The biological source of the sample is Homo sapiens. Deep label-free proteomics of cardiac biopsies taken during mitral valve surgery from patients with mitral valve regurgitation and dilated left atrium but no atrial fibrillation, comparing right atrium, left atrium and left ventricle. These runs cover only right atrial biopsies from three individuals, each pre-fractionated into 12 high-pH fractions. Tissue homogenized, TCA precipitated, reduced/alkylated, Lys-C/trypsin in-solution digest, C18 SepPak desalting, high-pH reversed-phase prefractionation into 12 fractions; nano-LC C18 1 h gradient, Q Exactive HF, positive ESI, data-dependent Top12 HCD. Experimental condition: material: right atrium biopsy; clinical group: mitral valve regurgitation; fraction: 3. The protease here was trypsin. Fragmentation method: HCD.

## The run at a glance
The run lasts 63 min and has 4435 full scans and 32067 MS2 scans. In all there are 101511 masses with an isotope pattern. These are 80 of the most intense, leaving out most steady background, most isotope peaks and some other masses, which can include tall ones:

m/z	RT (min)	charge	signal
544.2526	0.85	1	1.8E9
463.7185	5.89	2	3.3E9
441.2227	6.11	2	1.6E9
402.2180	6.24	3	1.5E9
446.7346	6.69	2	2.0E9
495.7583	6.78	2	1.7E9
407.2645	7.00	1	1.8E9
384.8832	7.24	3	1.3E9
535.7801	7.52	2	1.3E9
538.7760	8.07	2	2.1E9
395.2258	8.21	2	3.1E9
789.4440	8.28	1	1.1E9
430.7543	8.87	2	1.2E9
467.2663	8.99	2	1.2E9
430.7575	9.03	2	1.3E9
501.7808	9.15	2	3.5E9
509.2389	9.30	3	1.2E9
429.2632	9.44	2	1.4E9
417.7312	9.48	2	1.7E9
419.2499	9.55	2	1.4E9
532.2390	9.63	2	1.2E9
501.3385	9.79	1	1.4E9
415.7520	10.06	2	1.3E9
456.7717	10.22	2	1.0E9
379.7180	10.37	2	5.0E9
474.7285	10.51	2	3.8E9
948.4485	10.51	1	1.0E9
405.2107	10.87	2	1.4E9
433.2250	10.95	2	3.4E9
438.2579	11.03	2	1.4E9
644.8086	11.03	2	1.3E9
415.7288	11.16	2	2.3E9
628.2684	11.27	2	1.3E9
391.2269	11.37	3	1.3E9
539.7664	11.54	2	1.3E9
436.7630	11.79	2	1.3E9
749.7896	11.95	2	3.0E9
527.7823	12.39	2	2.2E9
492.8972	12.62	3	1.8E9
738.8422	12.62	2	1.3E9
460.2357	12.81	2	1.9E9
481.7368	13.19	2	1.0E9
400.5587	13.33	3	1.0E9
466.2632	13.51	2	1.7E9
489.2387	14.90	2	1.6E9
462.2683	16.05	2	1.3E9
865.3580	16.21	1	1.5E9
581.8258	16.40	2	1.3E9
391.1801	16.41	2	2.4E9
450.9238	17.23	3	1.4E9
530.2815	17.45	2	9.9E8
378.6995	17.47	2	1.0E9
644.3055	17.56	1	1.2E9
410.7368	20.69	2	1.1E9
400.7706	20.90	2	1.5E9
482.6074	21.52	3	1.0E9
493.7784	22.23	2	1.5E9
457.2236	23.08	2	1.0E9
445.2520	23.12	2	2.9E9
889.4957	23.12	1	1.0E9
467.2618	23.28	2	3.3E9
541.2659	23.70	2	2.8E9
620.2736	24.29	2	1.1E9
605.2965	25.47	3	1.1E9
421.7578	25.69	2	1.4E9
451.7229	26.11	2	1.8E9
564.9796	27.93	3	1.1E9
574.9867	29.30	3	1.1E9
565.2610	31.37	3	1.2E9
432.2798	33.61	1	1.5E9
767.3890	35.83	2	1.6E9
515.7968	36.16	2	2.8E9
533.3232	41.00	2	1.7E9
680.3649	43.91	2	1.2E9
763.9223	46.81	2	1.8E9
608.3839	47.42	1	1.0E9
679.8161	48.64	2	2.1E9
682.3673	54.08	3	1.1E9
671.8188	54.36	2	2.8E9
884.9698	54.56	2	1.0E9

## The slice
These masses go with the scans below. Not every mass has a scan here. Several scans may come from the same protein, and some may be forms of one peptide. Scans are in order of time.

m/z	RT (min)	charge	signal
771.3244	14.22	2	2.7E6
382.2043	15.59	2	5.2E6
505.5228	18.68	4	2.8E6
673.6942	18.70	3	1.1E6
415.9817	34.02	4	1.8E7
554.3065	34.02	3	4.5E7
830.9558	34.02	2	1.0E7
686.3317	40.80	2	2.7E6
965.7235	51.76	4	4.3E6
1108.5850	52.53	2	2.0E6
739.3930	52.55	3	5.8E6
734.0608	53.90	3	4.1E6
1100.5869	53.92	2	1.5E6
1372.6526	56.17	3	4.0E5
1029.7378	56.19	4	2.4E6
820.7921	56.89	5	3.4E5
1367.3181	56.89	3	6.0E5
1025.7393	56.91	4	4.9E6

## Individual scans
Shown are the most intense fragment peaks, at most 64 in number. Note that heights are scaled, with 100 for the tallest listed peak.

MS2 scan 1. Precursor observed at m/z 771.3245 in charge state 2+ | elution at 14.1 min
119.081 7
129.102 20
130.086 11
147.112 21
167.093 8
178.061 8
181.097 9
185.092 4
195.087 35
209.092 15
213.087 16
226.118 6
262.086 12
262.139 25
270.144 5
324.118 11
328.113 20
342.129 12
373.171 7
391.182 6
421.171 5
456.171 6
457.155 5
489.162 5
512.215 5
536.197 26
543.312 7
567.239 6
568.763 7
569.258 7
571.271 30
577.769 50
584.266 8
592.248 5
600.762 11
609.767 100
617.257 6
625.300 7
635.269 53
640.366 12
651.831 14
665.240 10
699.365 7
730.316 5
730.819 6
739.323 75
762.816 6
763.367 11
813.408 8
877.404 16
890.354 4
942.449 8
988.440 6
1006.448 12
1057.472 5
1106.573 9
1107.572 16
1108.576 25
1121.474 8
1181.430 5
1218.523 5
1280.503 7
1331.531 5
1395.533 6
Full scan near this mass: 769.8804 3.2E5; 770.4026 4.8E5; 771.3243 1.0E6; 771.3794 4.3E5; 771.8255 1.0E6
Fragment assignments: 147.11 is y1; 262.14 is y2; 391.18 is y3; 635.27 is y5; 763.37 is y6; 877.40 is y7; 1006.45 is y8; 1121.47 is y9; 1218.52 is y10; 609.77 is y10++; 209.09 is b2; 324.12 is b3; 421.17 is b4; 536.20 is b5; 665.24 is b6; 1280.50 is b11; 1395.53 is b12; 129.10 is y1-H2O; 130.09 is y1-NH3; 373.17 is y3-H2O; 571.27 is y5-CH4SO; 617.26 is y5-H2O; 699.37 is y6-CH4SO; 813.41 is y7-CH4SO; 942.45 is y8-CH4SO; 988.44 is y8-H2O; 1057.47 is y9-CH4SO; 577.77 is y10-CH4SO++; 600.76 is y10-H2O++; 890.35 is b8-NH3; 1331.53 is b12-CH4SO; 181.10 is a2; 739.32 is precursor-CH4SO++; 762.82 is precursor-NH3++; 185.09 is internal PD-CO; 213.09 is internal PD; 328.11 is internal DPD; 342.13 is internal PDE; 456.17 is internal PDEN; 457.16 is internal DPDE; 489.16 is internal PM[Oxidation]ED; 584.27 is internal PDENK
Candidate: [Gln->pyro-Glu]-QPDPDENKPM[Oxidation]EDK, 99%
Source protein: Calpastatin (CAST, P20810)

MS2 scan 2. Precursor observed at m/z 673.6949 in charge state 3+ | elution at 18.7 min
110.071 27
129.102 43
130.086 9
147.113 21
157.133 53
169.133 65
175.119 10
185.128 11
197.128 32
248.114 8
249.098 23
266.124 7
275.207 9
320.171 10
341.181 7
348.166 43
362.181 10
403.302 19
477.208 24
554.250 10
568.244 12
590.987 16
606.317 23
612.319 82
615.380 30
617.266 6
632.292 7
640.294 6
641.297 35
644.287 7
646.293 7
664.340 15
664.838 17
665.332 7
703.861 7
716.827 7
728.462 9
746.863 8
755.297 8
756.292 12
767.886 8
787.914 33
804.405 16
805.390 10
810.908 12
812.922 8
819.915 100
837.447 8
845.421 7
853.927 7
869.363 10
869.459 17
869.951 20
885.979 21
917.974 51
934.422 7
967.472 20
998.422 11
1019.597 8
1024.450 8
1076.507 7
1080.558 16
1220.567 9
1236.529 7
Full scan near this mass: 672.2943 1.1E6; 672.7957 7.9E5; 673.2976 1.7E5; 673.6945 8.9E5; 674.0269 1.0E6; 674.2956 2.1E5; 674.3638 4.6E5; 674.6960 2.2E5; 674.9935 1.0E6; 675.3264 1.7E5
Fragment assignments: 147.11 is y1; 275.21 is y2; 403.30 is y3; 615.38 is y5; 728.46 is y6; 1019.60 is y9; 819.92 is y14++; 917.97 is y16++; 612.32 is y16+++; 185.13 is b2; 129.10 is y1-H2O; 130.09 is y1-NH3; 703.86 is y12-NH3++; 767.89 is y13-NH3++; 787.91 is y14-CH4SO++; 810.91 is y14-H2O++; 885.98 is y16-CH4SO++; 157.13 is a2; 341.18 is internal PN[Deamidated]K; 110.07 is imm(H)
Candidate: AIPVSQQM[Oxidation]EGPHLPN[Deamidated]KKK, 98%
Source protein: Calpastatin (CAST, P20810)

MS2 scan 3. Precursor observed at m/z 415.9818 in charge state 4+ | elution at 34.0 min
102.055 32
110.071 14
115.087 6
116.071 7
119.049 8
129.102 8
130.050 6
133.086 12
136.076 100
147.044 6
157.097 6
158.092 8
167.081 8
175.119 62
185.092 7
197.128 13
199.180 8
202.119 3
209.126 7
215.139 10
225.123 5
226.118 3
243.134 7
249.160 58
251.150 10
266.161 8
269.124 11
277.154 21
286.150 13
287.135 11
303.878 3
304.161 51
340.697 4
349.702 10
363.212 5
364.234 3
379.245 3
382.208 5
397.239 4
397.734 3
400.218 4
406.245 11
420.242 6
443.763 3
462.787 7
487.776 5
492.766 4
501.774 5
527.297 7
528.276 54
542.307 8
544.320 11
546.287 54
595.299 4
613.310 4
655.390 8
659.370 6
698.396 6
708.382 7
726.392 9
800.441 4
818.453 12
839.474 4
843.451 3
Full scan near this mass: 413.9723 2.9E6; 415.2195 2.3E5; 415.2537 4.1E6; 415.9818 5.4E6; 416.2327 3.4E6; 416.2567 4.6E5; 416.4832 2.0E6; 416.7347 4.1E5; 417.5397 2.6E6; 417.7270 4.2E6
Fragment assignments: 175.12 is y1; 304.16 is y2; 209.13 is y3++; 546.29 is y4; 659.37 is y5; 843.45 is y7; 277.15 is b2; 527.30 is b4; 655.39 is b5; 818.45 is b6; 501.77 is b8++; 158.09 is y1-NH3; 286.15 is y2-H2O; 287.14 is y2-NH3; 400.22 is y3-NH3; 528.28 is y4-H2O; 800.44 is b6-H2O; 492.77 is b8-H2O++; 249.16 is a2; 157.10 is internal PS-CO; 167.08 is internal PS-H2O; 185.09 is internal PS; 215.14 is internal LE-CO; 225.12 is internal LE-H2O; 243.13 is internal LE; 251.15 is internal IH; 266.16 is internal HK; 364.23 is internal IIH; 379.25 is internal IHK; 542.31 is internal IHKY; 102.06 is imm(E); 110.07 is imm(H); 136.08 is imm(Y)
Candidate: YIIHKYPSLELER, 99%
Source protein: Heterochromatin protein 1-binding protein 3 (HP1BP3, Q5SSJ5)

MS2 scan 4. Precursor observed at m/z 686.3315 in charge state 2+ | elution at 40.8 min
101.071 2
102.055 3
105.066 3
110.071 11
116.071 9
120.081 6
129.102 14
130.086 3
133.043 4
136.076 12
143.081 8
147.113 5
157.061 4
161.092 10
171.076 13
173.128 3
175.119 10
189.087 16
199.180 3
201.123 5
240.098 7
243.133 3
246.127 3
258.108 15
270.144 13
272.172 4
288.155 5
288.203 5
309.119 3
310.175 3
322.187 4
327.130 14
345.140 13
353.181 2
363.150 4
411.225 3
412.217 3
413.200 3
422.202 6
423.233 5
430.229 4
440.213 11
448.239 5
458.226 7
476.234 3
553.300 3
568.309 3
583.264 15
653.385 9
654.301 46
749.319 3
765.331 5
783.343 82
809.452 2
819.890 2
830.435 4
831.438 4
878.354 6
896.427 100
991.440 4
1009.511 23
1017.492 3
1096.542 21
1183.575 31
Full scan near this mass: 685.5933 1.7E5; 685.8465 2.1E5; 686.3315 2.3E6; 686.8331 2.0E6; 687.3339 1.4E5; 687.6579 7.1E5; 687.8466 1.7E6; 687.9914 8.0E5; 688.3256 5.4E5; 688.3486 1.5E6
Fragment assignments: 175.12 is y1; 1009.51 is y9; 1096.54 is y10; 1183.58 is y11; 189.09 is b2; 363.15 is b4; 171.08 is b2-H2O; 258.11 is b3-H2O; 345.14 is b4-H2O; 161.09 is a2
Candidate: TSSSRSSSRSSSR, 60%
Source protein: CLK4-associating serine/arginine rich protein (CLASRP, Q8N2M8), if the peptide is right

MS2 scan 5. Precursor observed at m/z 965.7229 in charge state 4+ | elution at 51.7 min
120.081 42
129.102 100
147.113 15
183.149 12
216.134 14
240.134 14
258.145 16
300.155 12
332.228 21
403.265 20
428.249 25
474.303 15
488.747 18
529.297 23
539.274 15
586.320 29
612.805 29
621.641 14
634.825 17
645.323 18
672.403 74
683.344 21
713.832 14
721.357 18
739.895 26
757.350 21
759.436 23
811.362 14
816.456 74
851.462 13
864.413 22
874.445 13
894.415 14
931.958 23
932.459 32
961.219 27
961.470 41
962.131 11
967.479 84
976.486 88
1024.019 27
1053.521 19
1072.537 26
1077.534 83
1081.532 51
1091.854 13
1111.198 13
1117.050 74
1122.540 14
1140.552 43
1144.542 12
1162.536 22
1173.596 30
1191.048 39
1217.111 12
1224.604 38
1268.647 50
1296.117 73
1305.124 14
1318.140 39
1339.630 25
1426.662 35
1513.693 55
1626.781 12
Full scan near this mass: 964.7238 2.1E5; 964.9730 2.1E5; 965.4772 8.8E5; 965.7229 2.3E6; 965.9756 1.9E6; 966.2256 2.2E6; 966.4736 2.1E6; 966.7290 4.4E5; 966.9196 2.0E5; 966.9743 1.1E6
Fragment assignments: 147.11 is y1; 332.23 is y3; 403.27 is y4; 474.30 is y5; 672.40 is y7; 759.44 is y8; 816.46 is y9; 976.49 is y10; 488.75 is y10++; 1077.53 is y11; 539.27 is y11++; 1224.60 is y12; 612.81 is y12++; 1339.63 is y13; 1426.66 is y14; 713.83 is y14++; 1513.69 is y15; 757.35 is y15++; 1626.78 is y16; 1162.54 is y23++; 1191.05 is y24++; 1296.12 is y26++; 864.41 is y26+++; 1091.85 is y33+++; 1144.54 is y35+++; 258.15 is b2; 428.25 is b4; 529.30 is b5; 586.32 is b6; 851.46 is b9; 1053.52 is b11; 1140.55 is b12; 1268.65 is b13; 634.83 is b13++; 739.90 is b15++; 874.45 is b18++; 931.96 is b19++; 621.64 is b19+++; 967.48 is b20++; 645.32 is b20+++; 1024.02 is b21++; 1081.53 is b22++; 721.36 is b22+++; 1117.05 is b23++; 1173.60 is b24++; 1217.11 is b25++; 1318.14 is b27++; 129.10 is y1-H2O; 240.13 is b2-H2O; 1122.54 is b12-H2O; 1072.54 is b22-H2O++; 961.22 is precursor-NH3++++; 216.13 is internal SK; 300.16 is internal EGI; 120.08 is imm(F); 932.46 is b19++ iso1; 961.47 is precursor-NH3++++ iso1
Candidate: KEGITGPPADSSKPIGPDDAIDALSSDFTC[Carbamidomethyl]GSPTAAGKK at M+1, 99%
Source protein: Calpastatin (CAST, P20810)

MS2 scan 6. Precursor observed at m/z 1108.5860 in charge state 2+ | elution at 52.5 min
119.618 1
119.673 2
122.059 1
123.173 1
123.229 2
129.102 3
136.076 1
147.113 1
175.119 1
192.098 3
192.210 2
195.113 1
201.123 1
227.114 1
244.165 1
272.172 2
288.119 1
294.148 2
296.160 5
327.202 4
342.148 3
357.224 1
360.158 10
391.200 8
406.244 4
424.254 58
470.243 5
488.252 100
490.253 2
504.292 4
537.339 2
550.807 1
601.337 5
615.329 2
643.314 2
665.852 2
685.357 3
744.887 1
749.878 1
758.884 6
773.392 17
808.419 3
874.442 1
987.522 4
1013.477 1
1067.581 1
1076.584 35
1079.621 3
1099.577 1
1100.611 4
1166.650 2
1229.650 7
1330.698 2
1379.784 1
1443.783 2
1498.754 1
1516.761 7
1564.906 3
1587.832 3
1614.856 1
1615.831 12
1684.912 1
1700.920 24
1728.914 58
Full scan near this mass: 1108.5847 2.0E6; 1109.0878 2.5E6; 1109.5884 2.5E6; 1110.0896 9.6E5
Fragment assignments: 147.11 is y1; 294.15 is y2; 391.20 is y3; 488.25 is y4; 1443.78 is y13; 357.22 is b3; 504.29 is b4; 773.39 is b7; 874.44 is b8; 987.52 is b9; 1100.61 is b10; 550.81 is b10++; 1229.65 is b11; 615.33 is b11++; 1330.70 is b12; 665.85 is b12++; 1516.76 is b14; 758.88 is b14++; 1615.83 is b15; 808.42 is b15++; 1728.91 is b16; 129.10 is y1-H2O; 327.20 is y3-CH4SO; 424.25 is y4-CH4SO; 470.24 is y4-H2O; 537.34 is y5-CH4SO; 1379.78 is y13-CH4SO; 227.11 is b2-NH3; 685.36 is b13-H2O++; 1498.75 is b14-H2O; 749.88 is b14-H2O++; 1587.83 is a15; 1700.92 is a16; 1076.58 is precursor-CH4SO++; 1099.58 is precursor-H2O++; 195.11 is internal PP; 288.12 is internal ETG; 342.15 is internal PPM[Oxidation]
Candidate: SRIFPGDTILETGEVIPPM[Oxidation]K, 98%
Source protein: NADH dehydrogenase [ubiquinone] 1 beta subcomplex subunit 6 (NDUFB6, O95139)

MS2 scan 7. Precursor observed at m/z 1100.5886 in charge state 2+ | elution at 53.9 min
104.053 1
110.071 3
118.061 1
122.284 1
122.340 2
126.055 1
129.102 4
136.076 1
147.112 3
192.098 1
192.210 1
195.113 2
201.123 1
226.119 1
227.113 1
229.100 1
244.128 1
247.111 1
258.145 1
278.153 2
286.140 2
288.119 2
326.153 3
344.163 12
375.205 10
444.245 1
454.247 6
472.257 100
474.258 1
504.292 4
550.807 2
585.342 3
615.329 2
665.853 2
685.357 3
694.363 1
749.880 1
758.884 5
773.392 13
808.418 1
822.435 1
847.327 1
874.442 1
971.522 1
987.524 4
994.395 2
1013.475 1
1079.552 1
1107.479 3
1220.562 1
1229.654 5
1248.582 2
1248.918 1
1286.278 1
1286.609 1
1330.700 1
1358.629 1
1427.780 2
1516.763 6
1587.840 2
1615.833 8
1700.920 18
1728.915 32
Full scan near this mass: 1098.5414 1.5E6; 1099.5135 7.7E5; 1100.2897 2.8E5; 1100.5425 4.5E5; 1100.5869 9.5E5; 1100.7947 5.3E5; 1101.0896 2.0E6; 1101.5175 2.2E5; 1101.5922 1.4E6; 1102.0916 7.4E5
Compared with scan 6, the neutral mass is about 15.99 Da lighter. Shared peaks include that scan's b12, b12++, b14, b14++, b15, b15++, b16 and y1. Moved by the same mass: scan 6's y2 to 278.15, y3 to 375.21, y4 to 472.26, y13 to 1427.78.
Fragment assignments: 147.11 is y1; 278.15 is y2; 375.21 is y3; 472.26 is y4; 585.34 is y5; 971.52 is y9; 1427.78 is y13; 504.29 is b4; 773.39 is b7; 874.44 is b8; 987.52 is b9; 550.81 is b10++; 1229.65 is b11; 615.33 is b11++; 1330.70 is b12; 665.85 is b12++; 694.36 is b13++; 1516.76 is b14; 758.88 is b14++; 1615.83 is b15; 808.42 is b15++; 1728.92 is b16; 129.10 is y1-H2O; 454.25 is y4-H2O; 227.11 is b2-NH3; 685.36 is b13-H2O++; 749.88 is b14-H2O++; 1587.84 is a15; 1700.92 is a16; 195.11 is internal PP; 229.10 is internal PM; 286.14 is internal GEV; 288.12 is internal ETG; 326.15 is internal PPM; 104.05 is imm(M)
Candidate: SRIFPGDTILETGEVIPPMK, 99%
Source protein: NADH dehydrogenase [ubiquinone] 1 beta subcomplex subunit 6 (NDUFB6, O95139)

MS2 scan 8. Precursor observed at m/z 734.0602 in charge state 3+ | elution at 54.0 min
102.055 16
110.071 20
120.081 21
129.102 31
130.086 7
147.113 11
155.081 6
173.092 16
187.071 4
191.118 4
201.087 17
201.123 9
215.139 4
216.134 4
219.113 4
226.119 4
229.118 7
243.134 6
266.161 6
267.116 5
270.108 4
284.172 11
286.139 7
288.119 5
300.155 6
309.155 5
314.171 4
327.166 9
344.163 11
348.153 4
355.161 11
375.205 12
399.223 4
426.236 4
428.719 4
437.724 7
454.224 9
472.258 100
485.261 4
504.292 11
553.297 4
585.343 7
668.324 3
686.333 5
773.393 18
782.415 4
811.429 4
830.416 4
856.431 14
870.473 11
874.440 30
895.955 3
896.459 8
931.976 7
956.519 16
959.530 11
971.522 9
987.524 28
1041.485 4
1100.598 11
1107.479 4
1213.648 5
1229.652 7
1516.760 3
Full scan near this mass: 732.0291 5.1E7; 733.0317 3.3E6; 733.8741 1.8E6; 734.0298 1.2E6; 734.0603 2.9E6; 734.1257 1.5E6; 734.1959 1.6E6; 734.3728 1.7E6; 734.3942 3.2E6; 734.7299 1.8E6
Same neutral mass as scan 7, in a different charge state and at about the same time. Recurring here: that scan's b9, b11, b14, y1, y3, y4, y5 and y9.
Fragment assignments: 147.11 is y1; 375.21 is y3; 472.26 is y4; 585.34 is y5; 870.47 is y8; 971.52 is y9; 1213.65 is y11; 504.29 is b4; 773.39 is b7; 874.44 is b8; 437.72 is b8++; 987.52 is b9; 1229.65 is b11; 1516.76 is b14; 129.10 is y1-H2O; 130.09 is y1-NH3; 856.43 is b8-H2O; 428.72 is b8-H2O++; 485.26 is b9-H2O++; 959.53 is a9; 155.08 is internal PG; 187.07 is internal GE; 201.12 is internal EV-CO; 215.14 is internal TI; 229.12 is internal EV; 243.13 is internal LE; 270.11 is internal PGD; 286.14 is internal GEV; 288.12 is internal ETG; 399.22 is internal GEVI; 102.06 is imm(E); 120.08 is imm(F)
Candidate: SRIFPGDTILETGEVIPPMK, 99%
Source protein: NADH dehydrogenase [ubiquinone] 1 beta subcomplex subunit 6 (NDUFB6, O95139)

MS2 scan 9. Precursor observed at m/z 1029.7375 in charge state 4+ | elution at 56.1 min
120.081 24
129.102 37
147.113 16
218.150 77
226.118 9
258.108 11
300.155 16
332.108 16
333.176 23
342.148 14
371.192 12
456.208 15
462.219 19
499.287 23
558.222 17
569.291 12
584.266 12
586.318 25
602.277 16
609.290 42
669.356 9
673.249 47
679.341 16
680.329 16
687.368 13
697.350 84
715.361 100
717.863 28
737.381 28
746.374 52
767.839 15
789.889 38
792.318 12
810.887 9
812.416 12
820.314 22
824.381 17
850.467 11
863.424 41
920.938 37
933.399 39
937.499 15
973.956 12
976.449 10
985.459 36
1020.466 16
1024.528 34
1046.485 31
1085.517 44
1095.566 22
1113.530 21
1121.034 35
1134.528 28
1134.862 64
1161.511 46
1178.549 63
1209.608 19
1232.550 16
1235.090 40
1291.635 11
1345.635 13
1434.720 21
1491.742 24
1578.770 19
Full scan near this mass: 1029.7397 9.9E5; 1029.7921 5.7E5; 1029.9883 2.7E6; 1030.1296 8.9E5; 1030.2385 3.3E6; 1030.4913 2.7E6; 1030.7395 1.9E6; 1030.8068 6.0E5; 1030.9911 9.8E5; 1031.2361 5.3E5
Fragment assignments: 147.11 is y1; 218.15 is y2; 333.18 is y3; 462.22 is y4; 609.29 is y5; 737.38 is y6; 850.47 is y7; 937.50 is y8; 1024.53 is y9; 1095.57 is y10; 1209.61 is y11; 1434.72 is y13; 717.86 is y13++; 1491.74 is y14; 746.37 is y14++; 1578.77 is y15; 789.89 is y15++; 863.42 is y16++; 920.94 is y17++; 985.46 is y18++; 1085.52 is y20++; 1121.03 is y21++; 1178.55 is y22++; 1235.09 is y23++; 1291.64 is y24++; 1134.53 is y31+++; 602.28 is b5; 715.36 is b6; 812.42 is b7; 767.84 is b13++; 824.38 is b14++; 973.96 is b17++; 129.10 is y1-H2O; 976.45 is y18-H2O++; 1020.47 is y19-NH3++; 456.21 is b4-H2O; 584.27 is b5-H2O; 697.35 is b6-H2O; 687.37 is a6; 226.12 is internal PQ; 258.11 is internal EQ; 300.16 is internal LDA; 332.11 is internal SED; 342.15 is internal PPM[Oxidation]; 371.19 is internal EQL; 499.29 is internal KEQL; 558.22 is internal PPM[Oxidation]SE; 673.25 is internal PPM[Oxidation]SED; 120.08 is imm(F); 1134.86 is y31+++ iso1
Candidate: ESKEQLPPM[Oxidation]SEDFLLDALSEDFSGPQNASSLKFEDAK, 99%
Source protein: Calpastatin (CAST, P20810)

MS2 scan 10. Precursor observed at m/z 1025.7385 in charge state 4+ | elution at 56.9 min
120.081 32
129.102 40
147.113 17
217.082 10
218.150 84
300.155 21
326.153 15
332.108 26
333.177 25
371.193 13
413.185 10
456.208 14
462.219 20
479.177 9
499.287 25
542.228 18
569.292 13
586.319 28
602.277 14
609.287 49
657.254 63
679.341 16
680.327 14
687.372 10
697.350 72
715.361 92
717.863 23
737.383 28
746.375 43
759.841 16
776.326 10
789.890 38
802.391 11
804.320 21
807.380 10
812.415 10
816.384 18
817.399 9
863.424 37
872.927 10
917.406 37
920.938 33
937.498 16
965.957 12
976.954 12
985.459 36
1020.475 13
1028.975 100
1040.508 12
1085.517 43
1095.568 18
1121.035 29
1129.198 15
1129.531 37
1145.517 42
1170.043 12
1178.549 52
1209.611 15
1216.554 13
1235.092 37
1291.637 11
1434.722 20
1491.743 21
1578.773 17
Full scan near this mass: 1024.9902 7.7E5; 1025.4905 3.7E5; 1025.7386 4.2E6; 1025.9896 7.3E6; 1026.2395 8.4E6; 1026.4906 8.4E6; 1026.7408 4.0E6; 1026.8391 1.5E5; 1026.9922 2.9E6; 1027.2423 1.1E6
Compared with scan 9, the neutral mass is about 16.00 Da lighter. Shared peaks include scan 9's y16++, y17++, y18++, y20++, y21++, y22++, y23++ and y24++. Moved by the same mass, divided by the ion's charge: that scan's b13++ to 759.84, b14++ to 816.38, b17++ to 965.96, y31+++ to 1129.20.
Fragment assignments: 147.11 is y1; 218.15 is y2; 333.18 is y3; 462.22 is y4; 609.29 is y5; 737.38 is y6; 937.50 is y8; 1095.57 is y10; 1209.61 is y11; 1434.72 is y13; 717.86 is y13++; 1491.74 is y14; 746.38 is y14++; 1578.77 is y15; 789.89 is y15++; 863.42 is y16++; 920.94 is y17++; 985.46 is y18++; 1028.98 is y19++; 1085.52 is y20++; 1121.04 is y21++; 1178.55 is y22++; 1235.09 is y23++; 1291.64 is y24++; 1129.20 is y31+++; 217.08 is b2; 602.28 is b5; 715.36 is b6; 812.42 is b7; 1040.51 is b9; 759.84 is b13++; 816.38 is b14++; 872.93 is b15++; 965.96 is b17++; 129.10 is y1-H2O; 976.95 is y18-NH3++; 1170.04 is y22-NH3++; 456.21 is b4-H2O; 697.35 is b6-H2O; 807.38 is b14-H2O++; 300.16 is internal LDA; 326.15 is internal PPM; 332.11 is internal SED; 371.19 is internal EQL; 413.19 is internal PPMS; 479.18 is internal SEDF; 499.29 is internal KEQL; 542.23 is internal PPMSE; 657.25 is internal PPMSED; 120.08 is imm(F); 1129.53 is y31+++ iso1
Candidate: ESKEQLPPMSEDFLLDALSEDFSGPQNASSLKFEDAK, 99%
Source protein: Calpastatin (CAST, P20810)

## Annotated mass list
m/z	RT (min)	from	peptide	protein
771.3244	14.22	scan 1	[Gln->pyro-Glu]-QPDPDENKPM[Oxidation]EDK	CAST
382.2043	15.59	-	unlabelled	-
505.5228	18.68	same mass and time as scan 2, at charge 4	AIPVSQQM[Oxidation]EGPHLPN[Deamidated]KKK	CAST
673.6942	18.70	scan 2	AIPVSQQM[Oxidation]EGPHLPN[Deamidated]KKK	CAST
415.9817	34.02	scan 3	YIIHKYPSLELER	HP1BP3
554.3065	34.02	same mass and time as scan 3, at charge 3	YIIHKYPSLELER	HP1BP3
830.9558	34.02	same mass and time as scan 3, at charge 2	YIIHKYPSLELER	HP1BP3
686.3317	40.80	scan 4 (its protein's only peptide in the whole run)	TSSSRSSSRSSSR (uncertain)	CLASRP, if the peptide is right (rests on one peptide)
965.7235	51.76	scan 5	KEGITGPPADSSKPIGPDDAIDALSSDFTC[Carbamidomethyl]GSPTAAGKK at M+1	CAST
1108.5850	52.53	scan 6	SRIFPGDTILETGEVIPPM[Oxidation]K	NDUFB6
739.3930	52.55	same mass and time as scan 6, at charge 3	SRIFPGDTILETGEVIPPM[Oxidation]K	NDUFB6
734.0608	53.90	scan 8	SRIFPGDTILETGEVIPPMK	NDUFB6
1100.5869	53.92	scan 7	SRIFPGDTILETGEVIPPMK	NDUFB6
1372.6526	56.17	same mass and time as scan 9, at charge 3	ESKEQLPPM[Oxidation]SEDFLLDALSEDFSGPQNASSLKFEDAK	CAST
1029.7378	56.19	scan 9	ESKEQLPPM[Oxidation]SEDFLLDALSEDFSGPQNASSLKFEDAK	CAST
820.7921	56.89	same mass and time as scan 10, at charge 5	ESKEQLPPMSEDFLLDALSEDFSGPQNASSLKFEDAK	CAST
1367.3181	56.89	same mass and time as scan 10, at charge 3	ESKEQLPPMSEDFLLDALSEDFSGPQNASSLKFEDAK	CAST
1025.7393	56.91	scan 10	ESKEQLPPMSEDFLLDALSEDFSGPQNASSLKFEDAK	CAST

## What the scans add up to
- Scans 1, 2, 5, 9 and 10: 4 peptides of Calpastatin (CAST, P20810). These scans cover residues 8-25, 212-250, 498-534 and 582-594 of its 708 residues.